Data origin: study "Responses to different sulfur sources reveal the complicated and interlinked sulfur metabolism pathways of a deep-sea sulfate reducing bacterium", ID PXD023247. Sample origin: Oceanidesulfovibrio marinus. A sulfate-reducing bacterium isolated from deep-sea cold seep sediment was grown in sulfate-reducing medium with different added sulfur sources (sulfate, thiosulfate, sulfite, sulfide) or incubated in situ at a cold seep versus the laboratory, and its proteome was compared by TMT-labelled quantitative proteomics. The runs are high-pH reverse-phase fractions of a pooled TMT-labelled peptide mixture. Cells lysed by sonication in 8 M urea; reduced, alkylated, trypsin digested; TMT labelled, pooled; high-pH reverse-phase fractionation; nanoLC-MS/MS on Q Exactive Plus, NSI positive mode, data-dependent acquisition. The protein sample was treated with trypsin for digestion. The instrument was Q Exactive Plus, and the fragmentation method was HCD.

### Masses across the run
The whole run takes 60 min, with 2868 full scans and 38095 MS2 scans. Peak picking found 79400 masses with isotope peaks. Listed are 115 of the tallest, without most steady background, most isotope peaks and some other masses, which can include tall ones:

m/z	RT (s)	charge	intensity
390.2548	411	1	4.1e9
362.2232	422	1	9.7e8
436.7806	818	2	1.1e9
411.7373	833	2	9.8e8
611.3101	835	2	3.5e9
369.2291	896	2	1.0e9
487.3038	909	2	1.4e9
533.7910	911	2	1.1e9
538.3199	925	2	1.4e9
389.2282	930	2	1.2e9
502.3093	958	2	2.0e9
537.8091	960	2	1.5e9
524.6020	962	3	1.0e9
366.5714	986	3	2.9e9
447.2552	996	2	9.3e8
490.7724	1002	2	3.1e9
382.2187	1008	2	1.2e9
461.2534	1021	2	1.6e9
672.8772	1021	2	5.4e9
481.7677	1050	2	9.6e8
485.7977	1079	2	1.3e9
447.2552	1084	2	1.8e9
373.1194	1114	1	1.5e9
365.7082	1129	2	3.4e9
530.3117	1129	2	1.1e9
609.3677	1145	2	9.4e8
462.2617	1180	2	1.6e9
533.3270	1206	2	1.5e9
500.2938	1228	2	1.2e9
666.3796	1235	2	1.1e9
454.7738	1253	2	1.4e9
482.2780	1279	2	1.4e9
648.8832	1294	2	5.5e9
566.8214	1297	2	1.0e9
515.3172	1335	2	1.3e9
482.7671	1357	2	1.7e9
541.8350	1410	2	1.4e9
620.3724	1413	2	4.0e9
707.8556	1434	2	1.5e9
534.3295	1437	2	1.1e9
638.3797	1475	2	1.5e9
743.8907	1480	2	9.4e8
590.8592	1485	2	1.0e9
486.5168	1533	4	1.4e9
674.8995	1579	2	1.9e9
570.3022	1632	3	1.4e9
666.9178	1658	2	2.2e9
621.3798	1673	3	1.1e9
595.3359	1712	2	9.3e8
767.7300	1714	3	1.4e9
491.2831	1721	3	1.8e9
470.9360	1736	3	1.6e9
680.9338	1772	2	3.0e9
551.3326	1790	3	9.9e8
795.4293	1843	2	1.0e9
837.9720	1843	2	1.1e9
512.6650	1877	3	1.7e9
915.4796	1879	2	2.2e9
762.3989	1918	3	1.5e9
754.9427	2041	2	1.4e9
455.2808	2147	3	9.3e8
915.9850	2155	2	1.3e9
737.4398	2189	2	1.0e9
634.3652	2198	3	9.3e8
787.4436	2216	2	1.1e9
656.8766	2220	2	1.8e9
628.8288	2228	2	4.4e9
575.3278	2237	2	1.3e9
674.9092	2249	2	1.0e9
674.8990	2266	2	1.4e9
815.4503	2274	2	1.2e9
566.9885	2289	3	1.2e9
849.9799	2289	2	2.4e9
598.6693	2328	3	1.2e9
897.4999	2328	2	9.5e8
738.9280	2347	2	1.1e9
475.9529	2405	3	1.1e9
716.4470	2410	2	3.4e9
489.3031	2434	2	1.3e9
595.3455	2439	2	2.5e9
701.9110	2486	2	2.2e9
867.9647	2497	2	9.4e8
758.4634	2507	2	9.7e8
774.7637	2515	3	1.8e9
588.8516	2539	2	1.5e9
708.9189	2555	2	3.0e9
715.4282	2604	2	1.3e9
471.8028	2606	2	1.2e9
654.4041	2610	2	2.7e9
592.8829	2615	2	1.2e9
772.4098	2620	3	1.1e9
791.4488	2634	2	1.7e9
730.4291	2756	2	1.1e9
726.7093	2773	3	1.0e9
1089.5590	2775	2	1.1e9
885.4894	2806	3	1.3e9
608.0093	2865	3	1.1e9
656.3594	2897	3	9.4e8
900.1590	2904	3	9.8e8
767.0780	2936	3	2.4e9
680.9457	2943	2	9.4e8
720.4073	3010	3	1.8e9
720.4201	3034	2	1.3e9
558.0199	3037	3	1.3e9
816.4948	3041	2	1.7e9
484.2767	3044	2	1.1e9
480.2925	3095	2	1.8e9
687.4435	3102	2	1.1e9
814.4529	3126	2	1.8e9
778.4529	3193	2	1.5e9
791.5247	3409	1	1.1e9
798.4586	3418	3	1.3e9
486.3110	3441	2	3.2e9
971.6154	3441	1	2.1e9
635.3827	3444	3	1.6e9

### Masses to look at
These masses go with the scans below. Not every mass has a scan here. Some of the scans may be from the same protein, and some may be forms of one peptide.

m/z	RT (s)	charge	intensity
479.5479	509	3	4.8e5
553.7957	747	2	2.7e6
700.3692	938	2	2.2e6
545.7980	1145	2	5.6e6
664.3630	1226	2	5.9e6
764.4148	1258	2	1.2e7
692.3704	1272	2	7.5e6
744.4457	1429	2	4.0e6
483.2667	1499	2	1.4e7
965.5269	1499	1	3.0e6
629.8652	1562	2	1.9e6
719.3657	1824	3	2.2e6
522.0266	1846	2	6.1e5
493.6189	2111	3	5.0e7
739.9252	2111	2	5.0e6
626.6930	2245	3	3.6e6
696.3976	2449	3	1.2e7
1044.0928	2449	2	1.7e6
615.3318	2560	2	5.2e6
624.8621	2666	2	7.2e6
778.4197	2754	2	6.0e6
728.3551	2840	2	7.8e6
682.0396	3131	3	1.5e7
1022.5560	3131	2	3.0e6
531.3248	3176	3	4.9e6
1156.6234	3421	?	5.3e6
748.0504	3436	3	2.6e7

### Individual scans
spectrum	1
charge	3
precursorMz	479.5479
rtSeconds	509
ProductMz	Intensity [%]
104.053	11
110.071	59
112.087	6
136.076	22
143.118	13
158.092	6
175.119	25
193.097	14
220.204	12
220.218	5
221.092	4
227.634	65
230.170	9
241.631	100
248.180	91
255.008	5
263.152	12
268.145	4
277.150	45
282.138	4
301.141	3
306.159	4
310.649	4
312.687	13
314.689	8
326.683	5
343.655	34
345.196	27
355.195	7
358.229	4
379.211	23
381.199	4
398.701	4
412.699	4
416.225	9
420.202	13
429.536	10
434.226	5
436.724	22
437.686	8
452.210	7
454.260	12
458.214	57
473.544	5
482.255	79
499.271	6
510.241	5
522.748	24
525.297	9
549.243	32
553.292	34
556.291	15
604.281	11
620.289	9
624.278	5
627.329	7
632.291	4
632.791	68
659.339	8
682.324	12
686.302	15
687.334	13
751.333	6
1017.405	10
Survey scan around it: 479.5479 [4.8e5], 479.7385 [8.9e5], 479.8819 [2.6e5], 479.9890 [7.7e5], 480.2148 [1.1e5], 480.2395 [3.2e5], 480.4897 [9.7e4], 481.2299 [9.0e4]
Putative peptide: [TMT6plex]-GM[Oxidation]EGMHENMR (0.99)
Source protein: HAMP domain-containing protein (E8L03_16160, A0ABX6NL67)
Fragment assignments:
| m/z | ion |
|---|---|
| 175.12 | y1 |
| 306.16 | y2 |
| 420.20 | y3 |
| 549.24 | y4 |
| 686.30 | y5 |
| 343.66 | y5^2+ |
| 437.69 | y7^2+ |
| 434.23 | b2 |
| 620.29 | b4 |
| 751.33 | b5 |
| 158.09 | y1-NH3 |
| 499.27 | b3-CH4SO |
| 556.29 | b4-CH4SO |
| 687.33 | b5-CH4SO |
| 458.21 | precursor-CH4SO^3+ |
| 473.54 | precursor-H2O^3+ |
| 104.05 | immonium M |
| 110.07 | immonium H |
| 112.09 | immonium R-NH3 |
| 230.17 | tag ion |

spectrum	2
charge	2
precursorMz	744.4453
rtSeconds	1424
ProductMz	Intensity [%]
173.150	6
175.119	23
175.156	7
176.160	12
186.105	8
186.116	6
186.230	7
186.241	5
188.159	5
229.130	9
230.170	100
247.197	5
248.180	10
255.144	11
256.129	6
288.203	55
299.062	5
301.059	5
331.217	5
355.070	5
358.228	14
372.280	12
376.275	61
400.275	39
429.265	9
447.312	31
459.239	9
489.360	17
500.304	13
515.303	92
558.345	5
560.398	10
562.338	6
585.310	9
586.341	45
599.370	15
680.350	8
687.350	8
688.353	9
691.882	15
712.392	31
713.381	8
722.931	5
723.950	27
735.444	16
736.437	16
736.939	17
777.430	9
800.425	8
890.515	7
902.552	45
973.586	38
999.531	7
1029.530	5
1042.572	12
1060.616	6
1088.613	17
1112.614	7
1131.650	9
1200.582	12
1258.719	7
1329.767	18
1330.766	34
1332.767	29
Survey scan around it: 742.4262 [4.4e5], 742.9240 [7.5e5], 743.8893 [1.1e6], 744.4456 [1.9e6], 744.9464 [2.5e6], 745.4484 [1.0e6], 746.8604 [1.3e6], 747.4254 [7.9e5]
Putative peptide: [TMT6plex]-QAALEADALK[TMT6plex] (0.90)
Source protein: TolC family protein (DQK91_16945, A0A6P1ZGU8)
Fragment assignments:
| m/z | ion |
|---|---|
| 376.28 | y1 |
| 489.36 | y2 |
| 560.40 | y3 |
| 358.23 | b1 |
| 429.27 | b2 |
| 500.30 | b3 |
| 999.53 | b8 |
| 1112.61 | b9 |
| 735.44 | precursor-H2O^2+ |
| 230.17 | tag ion |

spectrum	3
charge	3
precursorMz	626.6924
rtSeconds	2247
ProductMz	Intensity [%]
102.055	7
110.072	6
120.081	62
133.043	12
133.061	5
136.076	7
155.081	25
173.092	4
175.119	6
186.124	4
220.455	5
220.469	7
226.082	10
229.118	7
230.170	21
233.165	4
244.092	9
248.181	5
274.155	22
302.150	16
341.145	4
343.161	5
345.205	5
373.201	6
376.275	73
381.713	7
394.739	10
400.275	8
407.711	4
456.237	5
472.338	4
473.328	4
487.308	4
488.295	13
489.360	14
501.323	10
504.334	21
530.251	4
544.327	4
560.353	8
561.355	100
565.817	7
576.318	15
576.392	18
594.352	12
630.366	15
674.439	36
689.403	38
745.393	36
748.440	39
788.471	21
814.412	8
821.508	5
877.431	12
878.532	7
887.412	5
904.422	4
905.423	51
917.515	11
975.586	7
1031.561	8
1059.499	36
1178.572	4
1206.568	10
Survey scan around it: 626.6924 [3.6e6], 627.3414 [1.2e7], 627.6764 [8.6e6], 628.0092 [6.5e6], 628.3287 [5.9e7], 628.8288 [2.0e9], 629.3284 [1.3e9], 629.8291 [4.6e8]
Putative peptide: [TMT6plex]-TSSALVENVGDSLK[TMT6plex] (0.99)
Source protein: HAMP domain-containing protein (E8L03_16160, A0ABX6NL67)
Fragment assignments:
| m/z | ion |
|---|---|
| 376.28 | y1 |
| 489.36 | y2 |
| 576.39 | y3 |
| 748.44 | y5 |
| 576.32 | b4 |
| 689.40 | b5 |
| 788.47 | b6 |
| 917.52 | b7 |
| 1031.56 | b8 |
| 472.34 | y2-NH3 |
| 343.16 | internal-VEN |
| 102.06 | immonium E |
| 230.17 | tag ion |

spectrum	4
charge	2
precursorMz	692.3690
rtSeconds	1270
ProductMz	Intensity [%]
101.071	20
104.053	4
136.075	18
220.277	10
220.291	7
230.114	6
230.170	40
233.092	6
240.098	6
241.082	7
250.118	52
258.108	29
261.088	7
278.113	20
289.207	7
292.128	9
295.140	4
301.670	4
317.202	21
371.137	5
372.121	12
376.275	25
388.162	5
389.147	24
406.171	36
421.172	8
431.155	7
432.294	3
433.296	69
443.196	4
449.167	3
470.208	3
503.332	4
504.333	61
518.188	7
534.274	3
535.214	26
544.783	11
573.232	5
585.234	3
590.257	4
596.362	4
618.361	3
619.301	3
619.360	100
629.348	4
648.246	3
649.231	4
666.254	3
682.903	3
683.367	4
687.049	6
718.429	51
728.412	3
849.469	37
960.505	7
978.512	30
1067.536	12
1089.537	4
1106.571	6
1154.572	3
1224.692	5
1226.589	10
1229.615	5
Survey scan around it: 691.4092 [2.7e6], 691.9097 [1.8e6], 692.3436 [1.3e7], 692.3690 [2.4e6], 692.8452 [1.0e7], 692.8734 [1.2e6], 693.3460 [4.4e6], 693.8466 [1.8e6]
Putative peptide: [TMT6plex]-SPGGEMYGK[TMT6plex] (0.90)
Source protein: HAMP domain-containing protein (E8L03_16160, A0ABX6NL67)
Fragment assignments:
| m/z | ion |
|---|---|
| 376.28 | y1 |
| 433.30 | y2 |
| 596.36 | y3 |
| 1067.54 | y8 |
| 534.27 | y8^2+ |
| 317.20 | b1 |
| 289.21 | a1 |
| 683.37 | precursor-H2O^2+ |
| 104.05 | immonium M |
| 136.08 | immonium Y |
| 230.17 | tag ion |

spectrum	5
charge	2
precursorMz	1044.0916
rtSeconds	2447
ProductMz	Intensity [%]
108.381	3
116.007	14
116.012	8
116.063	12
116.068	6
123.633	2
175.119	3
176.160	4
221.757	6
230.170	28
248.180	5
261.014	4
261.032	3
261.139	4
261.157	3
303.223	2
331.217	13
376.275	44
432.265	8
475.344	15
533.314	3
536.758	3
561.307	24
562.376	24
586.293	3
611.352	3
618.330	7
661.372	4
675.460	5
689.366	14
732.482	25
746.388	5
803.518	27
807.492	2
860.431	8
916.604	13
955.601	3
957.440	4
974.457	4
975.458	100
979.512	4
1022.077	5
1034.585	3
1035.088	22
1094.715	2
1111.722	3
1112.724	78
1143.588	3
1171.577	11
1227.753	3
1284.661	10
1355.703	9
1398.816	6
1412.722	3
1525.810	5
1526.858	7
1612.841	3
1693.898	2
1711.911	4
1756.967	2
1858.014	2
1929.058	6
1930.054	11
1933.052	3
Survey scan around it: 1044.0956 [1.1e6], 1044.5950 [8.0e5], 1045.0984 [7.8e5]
Putative peptide: [TMT6plex]-TTEGAGNDPVIAGLSVK[TMT6plex] (0.99)
Source protein: TolC family protein (DQK91_16945, A0A6P1ZGU8)
Fragment assignments:
| m/z | ion |
|---|---|
| 376.28 | y1 |
| 475.34 | y2 |
| 562.38 | y3 |
| 675.46 | y4 |
| 732.48 | y5 |
| 803.52 | y6 |
| 916.60 | y7 |
| 1112.72 | y9 |
| 1227.75 | y10 |
| 1398.82 | y12 |
| 1756.97 | y16 |
| 331.22 | b1 |
| 432.27 | b2 |
| 561.31 | b3 |
| 618.33 | b4 |
| 689.37 | b5 |
| 746.39 | b6 |
| 860.43 | b7 |
| 975.46 | b8 |
| 1171.58 | b10 |
| 1284.66 | b11 |
| 1355.70 | b12 |
| 1412.72 | b13 |
| 1525.81 | b14 |
| 1612.84 | b15 |
| 1711.91 | b16 |
| 1094.72 | y9-H2O |
| 957.44 | b8-H2O |
| 1693.90 | b16-H2O |
| 303.22 | a1 |
| 533.31 | a3 |
| 661.37 | a5 |
| 1143.59 | a10 |
| 1035.09 | precursor-H2O^2+ |
| 230.17 | tag ion |

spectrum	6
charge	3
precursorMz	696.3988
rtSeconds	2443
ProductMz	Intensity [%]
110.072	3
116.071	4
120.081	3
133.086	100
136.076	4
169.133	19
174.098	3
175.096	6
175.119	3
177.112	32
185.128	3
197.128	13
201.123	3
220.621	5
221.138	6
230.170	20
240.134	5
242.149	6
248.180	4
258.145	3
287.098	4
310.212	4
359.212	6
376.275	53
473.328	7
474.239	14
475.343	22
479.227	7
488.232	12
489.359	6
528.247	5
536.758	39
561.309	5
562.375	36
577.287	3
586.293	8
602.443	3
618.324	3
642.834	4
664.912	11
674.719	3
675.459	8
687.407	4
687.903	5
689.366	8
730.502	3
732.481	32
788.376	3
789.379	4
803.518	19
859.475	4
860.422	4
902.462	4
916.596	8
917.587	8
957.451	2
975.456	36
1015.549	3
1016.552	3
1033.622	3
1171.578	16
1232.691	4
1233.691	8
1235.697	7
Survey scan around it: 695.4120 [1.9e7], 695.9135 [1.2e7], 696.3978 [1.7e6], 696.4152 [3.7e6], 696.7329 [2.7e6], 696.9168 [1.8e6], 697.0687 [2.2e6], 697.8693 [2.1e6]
Same neutral mass as scan 5, at another charge and at about the same time. The peaks in common include that scan's b10, y1, y2, y3, y4, y5, y6 and y7.
Putative peptide: [TMT6plex]-TTEGAGNDPVIAGLSVK[TMT6plex] (0.99)
Source protein: TolC family protein (DQK91_16945, A0A6P1ZGU8)
Fragment assignments:
| m/z | ion |
|---|---|
| 376.28 | y1 |
| 475.34 | y2 |
| 562.38 | y3 |
| 675.46 | y4 |
| 732.48 | y5 |
| 803.52 | y6 |
| 916.60 | y7 |
| 561.31 | b3 |
| 618.32 | b4 |
| 689.37 | b5 |
| 860.42 | b7 |
| 975.46 | b8 |
| 1171.58 | b10 |
| 957.45 | b8-H2O |
| 240.13 | internal-GLS-H2O |
| 242.15 | internal-IAG |
| 258.15 | internal-GLS |
| 287.10 | internal-GND |
| 310.21 | internal-PVI |
| 230.17 | tag ion |

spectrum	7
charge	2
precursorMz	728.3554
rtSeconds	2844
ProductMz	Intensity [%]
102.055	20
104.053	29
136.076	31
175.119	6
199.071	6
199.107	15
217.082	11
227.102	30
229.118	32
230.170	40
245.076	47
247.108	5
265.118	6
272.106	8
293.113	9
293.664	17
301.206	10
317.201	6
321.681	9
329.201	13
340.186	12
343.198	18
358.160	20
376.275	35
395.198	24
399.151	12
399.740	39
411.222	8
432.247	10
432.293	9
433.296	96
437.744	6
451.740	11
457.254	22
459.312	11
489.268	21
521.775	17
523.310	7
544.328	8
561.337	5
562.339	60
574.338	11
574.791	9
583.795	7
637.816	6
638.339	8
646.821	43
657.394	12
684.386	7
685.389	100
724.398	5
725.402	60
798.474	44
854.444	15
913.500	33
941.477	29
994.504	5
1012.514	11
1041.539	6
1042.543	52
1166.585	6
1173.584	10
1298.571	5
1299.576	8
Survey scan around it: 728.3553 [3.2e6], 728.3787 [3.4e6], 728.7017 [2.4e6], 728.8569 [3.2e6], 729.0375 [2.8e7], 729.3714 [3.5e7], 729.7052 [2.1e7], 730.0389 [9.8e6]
Putative peptide: no reliable match
A peptide near this m/z would explain some peaks: [TMT6plex]-AMGPVIDEMASEYEGK[TMT6plex], charge 3, m/z 729.04; its peaks: y1 376.28, b2 432.25, y2 433.30, b3 489.27, y3 562.34, b5 685.39, y4 725.40, b6 798.47, y5 854.44, b7 913.50, y6 941.48, y7 1012.51, b8 1042.54, b9 1173.58

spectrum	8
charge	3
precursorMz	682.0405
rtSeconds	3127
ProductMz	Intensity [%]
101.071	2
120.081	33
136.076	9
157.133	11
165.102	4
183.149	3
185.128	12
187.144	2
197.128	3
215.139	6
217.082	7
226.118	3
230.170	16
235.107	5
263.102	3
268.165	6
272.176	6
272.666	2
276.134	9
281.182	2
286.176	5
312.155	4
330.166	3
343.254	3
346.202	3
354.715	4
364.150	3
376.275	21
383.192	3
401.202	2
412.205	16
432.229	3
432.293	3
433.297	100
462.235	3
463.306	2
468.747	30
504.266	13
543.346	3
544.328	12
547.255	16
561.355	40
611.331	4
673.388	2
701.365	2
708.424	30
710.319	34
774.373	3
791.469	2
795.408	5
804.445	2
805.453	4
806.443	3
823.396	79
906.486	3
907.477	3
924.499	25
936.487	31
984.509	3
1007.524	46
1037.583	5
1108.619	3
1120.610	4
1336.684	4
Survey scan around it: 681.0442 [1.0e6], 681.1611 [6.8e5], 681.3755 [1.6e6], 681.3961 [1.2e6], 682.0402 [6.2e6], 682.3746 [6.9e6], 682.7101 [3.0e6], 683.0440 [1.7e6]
Putative peptide: [TMT6plex]-SDDYLIAITDFQGK[TMT6plex] (0.99)
Source protein: HDOD domain-containing protein (DQK91_00545, A0A6P1ZPL7)
Fragment assignments:
| m/z | ion |
|---|---|
| 376.28 | y1 |
| 433.30 | y2 |
| 561.36 | y3 |
| 281.18 | y3^2+ |
| 708.42 | y4 |
| 354.72 | y4^2+ |
| 924.50 | y6 |
| 1037.58 | y7 |
| 1108.62 | y8 |
| 432.23 | b2 |
| 547.26 | b3 |
| 710.32 | b4 |
| 823.40 | b5 |
| 936.49 | b6 |
| 1007.52 | b7 |
| 1120.61 | b8 |
| 1336.68 | b10 |
| 543.35 | y3-H2O |
| 544.33 | y3-NH3 |
| 272.67 | y3-NH3^2+ |
| 346.20 | y4-NH3^2+ |
| 906.49 | y6-H2O |
| 907.48 | y6-NH3 |
| 795.41 | a5 |
| 157.13 | internal-IA-CO |
| 185.13 | internal-IA |
| 187.14 | internal-IT-CO |
| 197.13 | internal-IT-H2O |
| 215.14 | internal-IT |
| 217.08 | internal-TD |
| 235.11 | internal-DF-CO |
| 263.10 | internal-DF |
| 268.17 | internal-AIT-H2O |
| 276.13 | internal-FQ |
| 286.18 | internal-AIT |
| 312.16 | internal-ITD-H2O |
| 330.17 | internal-ITD |
| 364.15 | internal-TDF |
| 401.20 | internal-AITD |
| 101.07 | immonium Q |
| 120.08 | immonium F |
| 136.08 | immonium Y |
| 230.17 | tag ion |

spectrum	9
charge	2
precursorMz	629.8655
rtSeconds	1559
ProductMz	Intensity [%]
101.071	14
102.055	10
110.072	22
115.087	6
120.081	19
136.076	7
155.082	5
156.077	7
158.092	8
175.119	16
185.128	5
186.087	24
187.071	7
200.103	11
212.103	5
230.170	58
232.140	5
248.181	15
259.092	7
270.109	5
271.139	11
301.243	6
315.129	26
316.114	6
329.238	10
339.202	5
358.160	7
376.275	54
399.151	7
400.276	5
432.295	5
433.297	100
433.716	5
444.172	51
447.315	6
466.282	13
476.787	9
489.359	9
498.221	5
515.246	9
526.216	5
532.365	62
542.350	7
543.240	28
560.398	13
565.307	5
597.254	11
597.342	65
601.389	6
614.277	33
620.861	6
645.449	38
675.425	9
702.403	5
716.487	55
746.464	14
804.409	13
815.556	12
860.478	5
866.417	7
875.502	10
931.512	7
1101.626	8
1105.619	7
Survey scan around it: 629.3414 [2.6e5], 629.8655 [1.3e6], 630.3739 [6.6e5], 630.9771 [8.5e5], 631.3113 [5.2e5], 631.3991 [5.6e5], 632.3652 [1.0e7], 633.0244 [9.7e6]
Compared with scan 2, this peptide measures about 229.16 Da lighter. The peaks in common include that scan's y1, y2 and y3. Shifted by that mass: scan 2's b2 to 200.10, b3 to 271.14.
Putative peptide: QAALEADALK[TMT6plex] (0.99)
Source protein: TolC family protein (DQK91_16945, A0A6P1ZGU8)
Fragment assignments:
| m/z | ion |
|---|---|
| 376.28 | y1 |
| 489.36 | y2 |
| 560.40 | y3 |
| 675.43 | y4 |
| 746.46 | y5 |
| 875.50 | y6 |
| 200.10 | b2 |
| 271.14 | b3 |
| 866.42 | b9-NH3 |
| 101.07 | a1 |
| 620.86 | precursor-H2O^2+ |
| 102.06 | immonium E |
| 230.17 | tag ion |

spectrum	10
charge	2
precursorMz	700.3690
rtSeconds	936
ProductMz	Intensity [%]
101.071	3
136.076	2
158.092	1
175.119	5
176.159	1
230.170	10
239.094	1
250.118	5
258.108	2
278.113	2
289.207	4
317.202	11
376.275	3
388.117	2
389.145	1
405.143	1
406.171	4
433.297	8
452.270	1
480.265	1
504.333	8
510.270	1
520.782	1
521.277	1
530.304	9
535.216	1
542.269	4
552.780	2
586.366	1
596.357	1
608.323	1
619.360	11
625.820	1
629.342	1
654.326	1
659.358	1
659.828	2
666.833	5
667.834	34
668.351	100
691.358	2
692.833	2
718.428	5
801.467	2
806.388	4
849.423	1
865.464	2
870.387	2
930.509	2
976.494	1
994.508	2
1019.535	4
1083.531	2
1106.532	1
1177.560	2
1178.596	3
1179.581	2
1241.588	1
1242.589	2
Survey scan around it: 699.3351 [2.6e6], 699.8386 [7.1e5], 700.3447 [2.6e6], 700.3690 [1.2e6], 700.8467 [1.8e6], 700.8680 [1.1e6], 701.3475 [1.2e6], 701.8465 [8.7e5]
Relative to scan 4, this peptide measures about 16.00 Da heavier. Recurring here: that scan's b1, y1, y2 and y3. Moved by the same mass, divided by the ion's charge: that scan's y8 to 1083.53, y8^2+ to 542.27.
Putative peptide: [TMT6plex]-SPGGEM[Oxidation]YGK[TMT6plex] (0.90)
Source protein: HAMP domain-containing protein (E8L03_16160, A0ABX6NL67)
Fragment assignments:
| m/z | ion |
|---|---|
| 376.28 | y1 |
| 433.30 | y2 |
| 596.36 | y3 |
| 1083.53 | y8 |
| 542.27 | y8^2+ |
| 317.20 | b1 |
| 865.46 | y6-CH4SO |
| 1019.54 | y8-CH4SO |
| 510.27 | y8-CH4SO^2+ |
| 289.21 | a1 |
| 691.36 | precursor-H2O^2+ |
| 136.08 | immonium Y |
| 230.17 | tag ion |

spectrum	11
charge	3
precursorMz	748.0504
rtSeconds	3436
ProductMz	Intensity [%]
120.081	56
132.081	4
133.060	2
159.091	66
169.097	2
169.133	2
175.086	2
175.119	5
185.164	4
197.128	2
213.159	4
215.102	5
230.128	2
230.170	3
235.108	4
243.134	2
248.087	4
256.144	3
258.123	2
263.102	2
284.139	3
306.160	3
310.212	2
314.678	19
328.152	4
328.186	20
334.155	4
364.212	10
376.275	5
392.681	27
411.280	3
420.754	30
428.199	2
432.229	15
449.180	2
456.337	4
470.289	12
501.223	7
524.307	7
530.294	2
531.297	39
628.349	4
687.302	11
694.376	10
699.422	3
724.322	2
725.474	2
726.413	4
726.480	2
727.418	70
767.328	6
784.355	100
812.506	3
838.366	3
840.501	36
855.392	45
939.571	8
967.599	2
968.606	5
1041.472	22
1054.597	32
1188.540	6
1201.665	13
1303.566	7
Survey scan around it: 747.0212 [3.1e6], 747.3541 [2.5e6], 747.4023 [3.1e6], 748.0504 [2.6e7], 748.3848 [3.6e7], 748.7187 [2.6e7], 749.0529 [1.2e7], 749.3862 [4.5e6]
Putative peptide: none found

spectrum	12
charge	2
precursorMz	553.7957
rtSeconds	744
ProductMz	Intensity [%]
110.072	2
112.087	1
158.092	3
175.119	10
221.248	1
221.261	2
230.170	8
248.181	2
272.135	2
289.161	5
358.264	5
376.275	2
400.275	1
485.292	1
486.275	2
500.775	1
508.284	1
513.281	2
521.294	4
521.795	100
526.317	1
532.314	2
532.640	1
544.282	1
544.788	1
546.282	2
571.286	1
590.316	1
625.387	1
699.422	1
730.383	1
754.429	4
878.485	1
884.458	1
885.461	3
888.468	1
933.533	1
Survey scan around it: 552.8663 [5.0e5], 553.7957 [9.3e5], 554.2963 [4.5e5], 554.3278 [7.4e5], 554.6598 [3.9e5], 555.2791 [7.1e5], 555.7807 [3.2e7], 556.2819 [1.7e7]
Putative peptide: [TMT6plex]-M[Oxidation]VNVEGGR (0.70)
Source protein: HAMP domain-containing protein (E8L03_16160, A0ABX6NL67), if the peptide is right
Fragment assignments:
| m/z | ion |
|---|---|
| 175.12 | y1 |
| 289.16 | y3 |
| 730.38 | y7 |
| 590.32 | b3 |
| 158.09 | y1-NH3 |
| 272.14 | y3-NH3 |
| 526.32 | b3-CH4SO |
| 625.39 | b4-CH4SO |
| 754.43 | b5-CH4SO |
| 521.80 | precursor-CH4SO^2+ |
| 544.79 | precursor-H2O^2+ |
| 112.09 | immonium R-NH3 |
| 230.17 | tag ion |

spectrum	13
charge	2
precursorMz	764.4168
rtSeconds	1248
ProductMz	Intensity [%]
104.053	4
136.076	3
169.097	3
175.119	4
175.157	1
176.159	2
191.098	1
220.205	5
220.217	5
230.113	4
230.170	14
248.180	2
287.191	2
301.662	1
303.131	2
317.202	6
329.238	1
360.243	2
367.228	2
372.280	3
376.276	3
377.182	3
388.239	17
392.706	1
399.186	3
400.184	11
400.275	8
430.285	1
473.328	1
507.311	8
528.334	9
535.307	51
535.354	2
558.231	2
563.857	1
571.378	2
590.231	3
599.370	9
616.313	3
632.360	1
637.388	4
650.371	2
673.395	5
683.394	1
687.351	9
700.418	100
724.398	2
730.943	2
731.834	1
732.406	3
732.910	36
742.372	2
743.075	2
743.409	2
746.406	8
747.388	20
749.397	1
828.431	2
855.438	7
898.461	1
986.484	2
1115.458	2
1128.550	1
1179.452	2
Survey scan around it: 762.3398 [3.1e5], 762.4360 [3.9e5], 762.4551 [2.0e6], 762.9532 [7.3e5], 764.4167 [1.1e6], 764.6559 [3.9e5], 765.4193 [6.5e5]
Putative peptide: no peptide assigned

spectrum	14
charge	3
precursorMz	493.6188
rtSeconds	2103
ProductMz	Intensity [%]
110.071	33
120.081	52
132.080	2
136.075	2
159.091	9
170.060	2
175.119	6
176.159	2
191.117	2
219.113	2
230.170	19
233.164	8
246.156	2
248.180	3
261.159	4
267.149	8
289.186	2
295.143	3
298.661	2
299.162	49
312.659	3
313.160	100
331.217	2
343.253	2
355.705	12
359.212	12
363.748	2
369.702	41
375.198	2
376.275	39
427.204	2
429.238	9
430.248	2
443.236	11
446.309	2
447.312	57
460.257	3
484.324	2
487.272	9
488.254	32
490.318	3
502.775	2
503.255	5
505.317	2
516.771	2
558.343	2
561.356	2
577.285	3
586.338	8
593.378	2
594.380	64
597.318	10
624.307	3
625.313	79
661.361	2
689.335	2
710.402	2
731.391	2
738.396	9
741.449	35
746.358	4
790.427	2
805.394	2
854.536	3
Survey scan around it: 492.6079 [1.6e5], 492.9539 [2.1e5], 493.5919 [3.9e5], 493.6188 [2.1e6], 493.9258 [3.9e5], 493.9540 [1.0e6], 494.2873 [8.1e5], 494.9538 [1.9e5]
Putative peptide: [TMT6plex]-EEHLFFAK[TMT6plex] (0.99)
Source protein: HDOD domain-containing protein (DQK91_00545, A0A6P1ZPL7)
Fragment assignments:
| m/z | ion |
|---|---|
| 376.28 | y1 |
| 447.31 | y2 |
| 594.38 | y3 |
| 741.45 | y4 |
| 854.54 | y5 |
| 359.21 | b1 |
| 488.25 | b2 |
| 625.31 | b3 |
| 313.16 | b3^2+ |
| 738.40 | b4 |
| 369.70 | b4^2+ |
| 443.24 | b5^2+ |
| 516.77 | b6^2+ |
| 331.22 | a1 |
| 460.26 | a2 |
| 597.32 | a3 |
| 710.40 | a4 |
| 191.12 | internal-FA-CO |
| 219.11 | internal-FA |
| 233.16 | internal-LF-CO |
| 261.16 | internal-LF |
| 267.15 | internal-FF-CO |
| 295.14 | internal-FF |
| 110.07 | immonium H |
| 120.08 | immonium F |
| 230.17 | tag ion |

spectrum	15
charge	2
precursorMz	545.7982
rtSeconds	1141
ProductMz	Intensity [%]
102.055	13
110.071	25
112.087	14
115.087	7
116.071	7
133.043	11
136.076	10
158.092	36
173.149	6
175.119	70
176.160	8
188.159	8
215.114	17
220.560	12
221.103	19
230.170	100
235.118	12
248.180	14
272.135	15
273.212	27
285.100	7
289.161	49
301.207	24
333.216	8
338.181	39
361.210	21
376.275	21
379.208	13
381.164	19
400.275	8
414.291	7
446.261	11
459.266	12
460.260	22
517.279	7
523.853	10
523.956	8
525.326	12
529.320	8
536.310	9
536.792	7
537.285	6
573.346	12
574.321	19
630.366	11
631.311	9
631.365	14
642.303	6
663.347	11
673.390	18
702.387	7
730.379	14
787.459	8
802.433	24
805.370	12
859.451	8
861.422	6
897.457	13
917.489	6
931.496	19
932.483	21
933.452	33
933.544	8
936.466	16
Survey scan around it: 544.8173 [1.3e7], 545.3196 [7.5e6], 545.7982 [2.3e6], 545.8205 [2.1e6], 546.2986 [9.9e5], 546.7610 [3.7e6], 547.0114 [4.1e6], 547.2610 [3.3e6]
Putative peptide: [TMT6plex]-MVNVEGGR (0.99)
Source protein: HAMP domain-containing protein (E8L03_16160, A0ABX6NL67)
Fragment assignments:
| m/z | ion |
|---|---|
| 175.12 | y1 |
| 289.16 | y3 |
| 631.31 | y6 |
| 730.38 | y7 |
| 361.21 | b1 |
| 574.32 | b3 |
| 673.39 | b4 |
| 802.43 | b5 |
| 859.45 | b6 |
| 158.09 | y1-NH3 |
| 215.11 | y2-NH3 |
| 272.14 | y3-NH3 |
| 333.22 | a1 |
| 536.79 | precursor-H2O^2+ |
| 537.29 | precursor-NH3^2+ |
| 102.06 | immonium E |
| 112.09 | immonium R-NH3 |
| 230.17 | tag ion |

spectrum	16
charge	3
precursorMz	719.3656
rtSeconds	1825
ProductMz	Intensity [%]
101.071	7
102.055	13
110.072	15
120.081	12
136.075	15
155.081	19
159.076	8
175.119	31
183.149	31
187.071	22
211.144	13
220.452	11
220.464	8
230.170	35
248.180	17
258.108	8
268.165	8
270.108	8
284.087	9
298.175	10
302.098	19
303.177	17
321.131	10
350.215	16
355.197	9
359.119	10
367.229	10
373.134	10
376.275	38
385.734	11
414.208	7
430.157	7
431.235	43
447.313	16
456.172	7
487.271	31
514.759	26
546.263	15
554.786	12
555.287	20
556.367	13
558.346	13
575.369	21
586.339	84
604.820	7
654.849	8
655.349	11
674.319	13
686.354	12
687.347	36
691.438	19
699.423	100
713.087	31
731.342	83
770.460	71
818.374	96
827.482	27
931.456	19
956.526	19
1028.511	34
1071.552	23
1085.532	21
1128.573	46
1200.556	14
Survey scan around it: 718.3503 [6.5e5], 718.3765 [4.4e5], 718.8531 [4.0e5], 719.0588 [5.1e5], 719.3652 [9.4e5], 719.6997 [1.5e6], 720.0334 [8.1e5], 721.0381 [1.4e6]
Putative peptide: [TMT6plex]-AGEVLAGEDGPLSGQDQGAR (0.99)
Source protein: Adenylate cyclase class-I N-terminal domain-containing protein (E8L03_13445, A0ABX6NIJ5)
Fragment assignments:
| m/z | ion |
|---|---|
| 175.12 | y1 |
| 303.18 | y3 |
| 431.24 | y4 |
| 546.26 | y5 |
| 674.32 | y6 |
| 731.34 | y7 |
| 818.37 | y8 |
| 931.46 | y9 |
| 1028.51 | y10 |
| 514.76 | y10^2+ |
| 1085.53 | y11 |
| 1200.56 | y12 |
| 487.27 | b3 |
| 586.34 | b4 |
| 699.42 | b5 |
| 770.46 | b6 |
| 827.48 | b7 |
| 956.53 | b8 |
| 1071.55 | b9 |
| 1128.57 | b10 |
| 414.21 | y4-NH3 |
| 558.35 | a4 |
| 155.08 | internal-GP |
| 159.08 | internal-GE-CO |
| 183.15 | internal-PL-CO |
| 187.07 | internal-GE |
| 211.14 | internal-PL |
| 258.11 | internal-AGE |
| 268.17 | internal-GPL |
| 270.11 | internal-DGP |
| 284.09 | internal-GED-H2O |
| 298.18 | internal-PLS |
| 302.10 | internal-GED |
| 355.20 | internal-GPLS |
| 359.12 | internal-GEDG |
| 373.13 | internal-AGED |
| 101.07 | immonium Q |
| 102.06 | immonium E |
| 230.17 | tag ion |

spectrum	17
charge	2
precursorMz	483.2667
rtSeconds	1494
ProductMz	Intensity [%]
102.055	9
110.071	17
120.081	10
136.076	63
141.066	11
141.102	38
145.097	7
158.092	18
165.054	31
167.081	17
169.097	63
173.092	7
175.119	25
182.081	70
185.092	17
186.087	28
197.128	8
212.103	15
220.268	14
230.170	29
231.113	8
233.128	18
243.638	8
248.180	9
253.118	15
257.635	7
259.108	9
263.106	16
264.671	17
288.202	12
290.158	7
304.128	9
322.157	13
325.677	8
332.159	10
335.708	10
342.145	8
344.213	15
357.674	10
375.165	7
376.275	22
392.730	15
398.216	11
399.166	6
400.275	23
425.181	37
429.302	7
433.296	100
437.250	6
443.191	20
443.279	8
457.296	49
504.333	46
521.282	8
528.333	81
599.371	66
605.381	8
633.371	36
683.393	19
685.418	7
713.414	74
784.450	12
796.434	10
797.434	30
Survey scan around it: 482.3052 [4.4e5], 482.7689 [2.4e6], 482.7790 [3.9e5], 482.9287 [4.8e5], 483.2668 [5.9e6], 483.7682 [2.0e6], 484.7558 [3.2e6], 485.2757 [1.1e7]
Putative peptide: [TMT6plex]-NLAANAY (0.99)
Source protein: HDOD domain-containing protein (DQK91_00545, A0A6P1ZPL7)
Fragment assignments:
| m/z | ion |
|---|---|
| 182.08 | y1 |
| 253.12 | y2 |
| 344.21 | b1 |
| 457.30 | b2 |
| 528.33 | b3 |
| 599.37 | b4 |
| 713.41 | b5 |
| 784.45 | b6 |
| 429.30 | a2 |
| 685.42 | a5 |
| 136.08 | immonium Y |
| 230.17 | tag ion |

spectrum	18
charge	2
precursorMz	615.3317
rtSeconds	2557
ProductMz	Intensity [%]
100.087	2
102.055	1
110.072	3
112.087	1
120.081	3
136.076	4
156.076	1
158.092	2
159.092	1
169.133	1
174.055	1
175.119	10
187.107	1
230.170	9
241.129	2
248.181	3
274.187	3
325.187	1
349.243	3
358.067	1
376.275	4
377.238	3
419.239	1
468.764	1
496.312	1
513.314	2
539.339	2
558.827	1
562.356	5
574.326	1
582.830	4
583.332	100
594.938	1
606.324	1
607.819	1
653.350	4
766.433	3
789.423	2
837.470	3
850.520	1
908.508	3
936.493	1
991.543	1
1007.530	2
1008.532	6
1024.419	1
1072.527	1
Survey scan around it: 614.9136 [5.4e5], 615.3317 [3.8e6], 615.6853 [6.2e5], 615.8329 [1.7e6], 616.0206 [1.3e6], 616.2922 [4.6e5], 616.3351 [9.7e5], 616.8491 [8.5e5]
Putative peptide: [TMT6plex]-FFELAAM[Oxidation]R (0.99)
Source protein: HDOD domain-containing protein (DQK91_00545, A0A6P1ZPL7)
Fragment assignments:
| m/z | ion |
|---|---|
| 175.12 | y1 |
| 377.24 | b1 |
| 653.35 | b3 |
| 766.43 | b4 |
| 837.47 | b5 |
| 908.51 | b6 |
| 158.09 | y1-NH3 |
| 513.31 | y5-CH4SO |
| 789.42 | y7-CH4SO |
| 991.54 | b7-CH4SO |
| 349.24 | a1 |
| 496.31 | a2 |
| 583.33 | precursor-CH4SO^2+ |
| 606.32 | precursor-H2O^2+ |
| 102.06 | immonium E |
| 112.09 | immonium R-NH3 |
| 120.08 | immonium F |
| 230.17 | tag ion |

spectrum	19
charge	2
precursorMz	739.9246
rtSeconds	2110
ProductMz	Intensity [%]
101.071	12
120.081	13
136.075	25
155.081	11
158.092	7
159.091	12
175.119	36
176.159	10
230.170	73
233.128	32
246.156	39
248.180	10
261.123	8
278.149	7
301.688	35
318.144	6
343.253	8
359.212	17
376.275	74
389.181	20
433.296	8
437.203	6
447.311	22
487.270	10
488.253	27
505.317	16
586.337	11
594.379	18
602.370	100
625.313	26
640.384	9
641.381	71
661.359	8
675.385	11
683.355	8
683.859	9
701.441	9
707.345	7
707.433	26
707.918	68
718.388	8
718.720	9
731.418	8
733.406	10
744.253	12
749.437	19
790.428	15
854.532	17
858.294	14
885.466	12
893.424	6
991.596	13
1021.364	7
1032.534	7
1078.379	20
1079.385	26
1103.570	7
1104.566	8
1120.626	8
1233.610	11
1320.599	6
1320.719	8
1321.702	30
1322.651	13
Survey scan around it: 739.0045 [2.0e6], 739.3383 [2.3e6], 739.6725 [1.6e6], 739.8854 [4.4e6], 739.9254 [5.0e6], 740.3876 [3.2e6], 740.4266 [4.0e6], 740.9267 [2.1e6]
Same neutral mass as scan 14, in a different charge state and at about the same time. Recurring here: that scan's b1, b2, b3, y1, y2, y3 and y5.
Putative peptide: [TMT6plex]-EEHLFFAK[TMT6plex] (0.99)
Source protein: HDOD domain-containing protein (DQK91_00545, A0A6P1ZPL7)
Fragment assignments:
| m/z | ion |
|---|---|
| 376.28 | y1 |
| 447.31 | y2 |
| 594.38 | y3 |
| 854.53 | y5 |
| 991.60 | y6 |
| 1120.63 | y7 |
| 359.21 | b1 |
| 488.25 | b2 |
| 625.31 | b3 |
| 885.47 | b5 |
| 1032.53 | b6 |
| 1103.57 | b7 |
| 120.08 | immonium F |
| 230.17 | tag ion |
Probably mixed in: [TMT6plex]-GAEVFGWQEAR, charge 2, m/z 739.89; its peaks: y1 175.12, y2 246.16, b3 487.27, b4 586.34, b5 733.41, b6 790.43, y7 893.42, b8 1104.57, b9 1233.61

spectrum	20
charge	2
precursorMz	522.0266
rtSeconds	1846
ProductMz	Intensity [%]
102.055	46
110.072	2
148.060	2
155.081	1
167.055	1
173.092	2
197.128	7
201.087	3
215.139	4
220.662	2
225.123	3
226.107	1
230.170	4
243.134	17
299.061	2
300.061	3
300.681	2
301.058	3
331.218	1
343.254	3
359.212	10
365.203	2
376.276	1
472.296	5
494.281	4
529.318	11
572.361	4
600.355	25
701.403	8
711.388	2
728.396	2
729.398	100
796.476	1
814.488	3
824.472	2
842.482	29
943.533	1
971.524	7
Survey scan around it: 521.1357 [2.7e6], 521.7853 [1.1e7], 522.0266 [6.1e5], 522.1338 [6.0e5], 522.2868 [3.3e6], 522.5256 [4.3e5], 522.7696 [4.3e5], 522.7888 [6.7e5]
Putative peptide: none found

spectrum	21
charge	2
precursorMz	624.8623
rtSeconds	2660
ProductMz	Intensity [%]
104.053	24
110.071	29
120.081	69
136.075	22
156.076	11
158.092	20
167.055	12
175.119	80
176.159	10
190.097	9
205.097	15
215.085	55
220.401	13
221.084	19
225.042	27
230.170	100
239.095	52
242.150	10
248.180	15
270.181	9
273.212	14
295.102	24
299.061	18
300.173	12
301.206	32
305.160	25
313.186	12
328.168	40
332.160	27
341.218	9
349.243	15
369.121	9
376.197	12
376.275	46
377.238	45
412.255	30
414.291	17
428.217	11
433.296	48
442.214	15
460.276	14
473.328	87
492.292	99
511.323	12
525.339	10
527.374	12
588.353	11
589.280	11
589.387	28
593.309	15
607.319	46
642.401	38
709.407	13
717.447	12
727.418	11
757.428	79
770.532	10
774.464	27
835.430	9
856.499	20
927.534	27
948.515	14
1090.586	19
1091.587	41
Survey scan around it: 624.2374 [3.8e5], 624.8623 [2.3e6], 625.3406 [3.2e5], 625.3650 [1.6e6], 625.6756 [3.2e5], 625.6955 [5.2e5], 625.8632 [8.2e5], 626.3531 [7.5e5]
Putative peptide: [TMT6plex]-ALLDDVAFR (0.99)
Source protein: TolC family protein (DQK91_16945, A0A6P1ZGU8)
Fragment assignments:
| m/z | ion |
|---|---|
| 175.12 | y1 |
| 492.29 | y4 |
| 607.32 | y5 |
| 835.43 | y7 |
| 948.52 | y8 |
| 301.21 | b1 |
| 414.29 | b2 |
| 527.37 | b3 |
| 642.40 | b4 |
| 757.43 | b5 |
| 856.50 | b6 |
| 927.53 | b7 |
| 158.09 | y1-NH3 |
| 305.16 | y2-NH3 |
| 376.20 | y3-NH3 |
| 273.21 | a1 |
| 120.08 | immonium F |
| 230.17 | tag ion |

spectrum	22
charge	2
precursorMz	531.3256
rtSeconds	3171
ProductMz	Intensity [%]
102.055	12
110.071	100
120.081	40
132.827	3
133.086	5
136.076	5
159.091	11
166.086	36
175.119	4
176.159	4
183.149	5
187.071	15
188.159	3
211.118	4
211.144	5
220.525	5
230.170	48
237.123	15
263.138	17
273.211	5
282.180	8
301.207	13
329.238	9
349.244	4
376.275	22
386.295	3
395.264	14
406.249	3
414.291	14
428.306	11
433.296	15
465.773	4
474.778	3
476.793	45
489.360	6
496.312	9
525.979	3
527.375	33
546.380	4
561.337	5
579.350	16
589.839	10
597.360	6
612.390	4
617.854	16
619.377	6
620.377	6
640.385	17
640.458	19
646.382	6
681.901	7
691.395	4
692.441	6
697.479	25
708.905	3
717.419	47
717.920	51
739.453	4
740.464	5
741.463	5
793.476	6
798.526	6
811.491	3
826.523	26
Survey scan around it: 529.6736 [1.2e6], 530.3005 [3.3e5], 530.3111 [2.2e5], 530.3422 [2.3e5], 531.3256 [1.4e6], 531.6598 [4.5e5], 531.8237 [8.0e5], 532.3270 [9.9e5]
Putative peptide: none found

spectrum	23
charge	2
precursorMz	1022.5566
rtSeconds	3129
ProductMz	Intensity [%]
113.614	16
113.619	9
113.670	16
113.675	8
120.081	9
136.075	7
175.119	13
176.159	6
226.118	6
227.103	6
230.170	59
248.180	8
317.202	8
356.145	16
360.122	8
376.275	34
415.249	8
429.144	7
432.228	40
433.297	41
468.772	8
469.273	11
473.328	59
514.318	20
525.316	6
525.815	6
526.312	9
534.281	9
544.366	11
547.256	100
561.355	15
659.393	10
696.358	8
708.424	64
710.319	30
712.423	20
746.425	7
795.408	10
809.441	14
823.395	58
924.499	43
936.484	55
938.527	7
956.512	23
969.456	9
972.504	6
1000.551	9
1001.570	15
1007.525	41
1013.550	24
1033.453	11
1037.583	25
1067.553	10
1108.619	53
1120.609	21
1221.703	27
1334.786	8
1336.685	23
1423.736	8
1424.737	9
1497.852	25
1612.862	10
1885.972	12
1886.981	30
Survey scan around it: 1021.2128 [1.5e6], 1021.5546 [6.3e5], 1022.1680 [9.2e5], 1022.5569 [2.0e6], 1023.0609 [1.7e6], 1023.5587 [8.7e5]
Same neutral mass as scan 8, in a different charge state and at about the same time. The peaks in common include scan 8's b10, y1, y2, y3, y4, y6, y7 and y8.
Putative peptide: [TMT6plex]-SDDYLIAITDFQGK[TMT6plex] (0.99)
Source protein: HDOD domain-containing protein (DQK91_00545, A0A6P1ZPL7)
Fragment assignments:
| m/z | ion |
|---|---|
| 376.28 | y1 |
| 433.30 | y2 |
| 561.36 | y3 |
| 708.42 | y4 |
| 924.50 | y6 |
| 1037.58 | y7 |
| 1108.62 | y8 |
| 1221.70 | y9 |
| 1334.79 | y10 |
| 1497.85 | y11 |
| 317.20 | b1 |
| 432.23 | b2 |
| 547.26 | b3 |
| 710.32 | b4 |
| 823.40 | b5 |
| 936.48 | b6 |
| 1007.53 | b7 |
| 1120.61 | b8 |
| 1336.69 | b10 |
| 795.41 | a5 |
| 1013.55 | precursor-H2O^2+ |
| 120.08 | immonium F |
| 136.08 | immonium Y |
| 230.17 | tag ion |
Probably mixed in: [TMT6plex]-ANVPTPEELLNIDYSM[Oxidation]PQQGWM[Oxidation]DR, charge 3, m/z 1022.49; its peaks: y1 175.12, b2 415.25, b3 514.32, b5 712.42, y8 1033.45, b8 1067.55, b15 1885.97

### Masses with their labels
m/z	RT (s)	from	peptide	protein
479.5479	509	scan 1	[TMT6plex]-GM[Oxidation]EGMHENMR	HAMP domain-containing protein (A0ABX6NL67)
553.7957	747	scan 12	[TMT6plex]-M[Oxidation]VNVEGGR (uncertain)	HAMP domain-containing protein (A0ABX6NL67), if the peptide is right
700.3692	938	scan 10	[TMT6plex]-SPGGEM[Oxidation]YGK[TMT6plex]	HAMP domain-containing protein (A0ABX6NL67)
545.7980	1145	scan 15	[TMT6plex]-MVNVEGGR	HAMP domain-containing protein (A0ABX6NL67)
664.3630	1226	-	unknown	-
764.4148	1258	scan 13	unknown	-
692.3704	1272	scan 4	[TMT6plex]-SPGGEMYGK[TMT6plex]	HAMP domain-containing protein (A0ABX6NL67)
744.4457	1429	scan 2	[TMT6plex]-QAALEADALK[TMT6plex]	TolC family protein (A0A6P1ZGU8)
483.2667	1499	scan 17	[TMT6plex]-NLAANAY	HDOD domain-containing protein (A0A6P1ZPL7)
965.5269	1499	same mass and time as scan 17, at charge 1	[TMT6plex]-NLAANAY	HDOD domain-containing protein (A0A6P1ZPL7)
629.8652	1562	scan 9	QAALEADALK[TMT6plex]	TolC family protein (A0A6P1ZGU8)
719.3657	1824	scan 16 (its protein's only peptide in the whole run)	[TMT6plex]-AGEVLAGEDGPLSGQDQGAR	Adenylate cyclase class-I N-terminal domain-containing protein (A0ABX6NIJ5) (rests on one peptide)
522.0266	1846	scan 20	unknown	-
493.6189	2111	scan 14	[TMT6plex]-EEHLFFAK[TMT6plex]	HDOD domain-containing protein (A0A6P1ZPL7)
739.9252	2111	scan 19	[TMT6plex]-EEHLFFAK[TMT6plex]	HDOD domain-containing protein (A0A6P1ZPL7)
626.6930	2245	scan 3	[TMT6plex]-TSSALVENVGDSLK[TMT6plex]	HAMP domain-containing protein (A0ABX6NL67)
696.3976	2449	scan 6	[TMT6plex]-TTEGAGNDPVIAGLSVK[TMT6plex]	TolC family protein (A0A6P1ZGU8)
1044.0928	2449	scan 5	[TMT6plex]-TTEGAGNDPVIAGLSVK[TMT6plex]	TolC family protein (A0A6P1ZGU8)
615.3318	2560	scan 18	[TMT6plex]-FFELAAM[Oxidation]R	HDOD domain-containing protein (A0A6P1ZPL7)
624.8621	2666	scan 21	[TMT6plex]-ALLDDVAFR	TolC family protein (A0A6P1ZGU8)
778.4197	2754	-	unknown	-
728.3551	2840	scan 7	unknown	-
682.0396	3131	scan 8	[TMT6plex]-SDDYLIAITDFQGK[TMT6plex]	HDOD domain-containing protein (A0A6P1ZPL7)
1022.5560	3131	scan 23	[TMT6plex]-SDDYLIAITDFQGK[TMT6plex]	HDOD domain-containing protein (A0A6P1ZPL7)
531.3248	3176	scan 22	unknown	-
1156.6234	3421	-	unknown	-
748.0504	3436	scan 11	unknown	-

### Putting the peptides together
- Scans 1, 3, 4, 10 and 15: 4 peptides of HAMP domain-containing protein (E8L03_16160, A0ABX6NL67). These scans cover residues 41-54, 230-239, 319-326 and 698-706 of its 761 residues. Scan 12 may belong here too.
- Scans 2, 5, 6, 9 and 21: 3 peptides of TolC family protein (DQK91_16945, A0A6P1ZGU8). These scans cover residues 248-266 and 442-458 of its 617 residues.
- Scans 8, 14, 17, 18, 19 and 23: 4 peptides of HDOD domain-containing protein (DQK91_00545, A0A6P1ZPL7). These scans cover residues 11-18, 52-58, 116-129 and 304-311 of its 414 residues.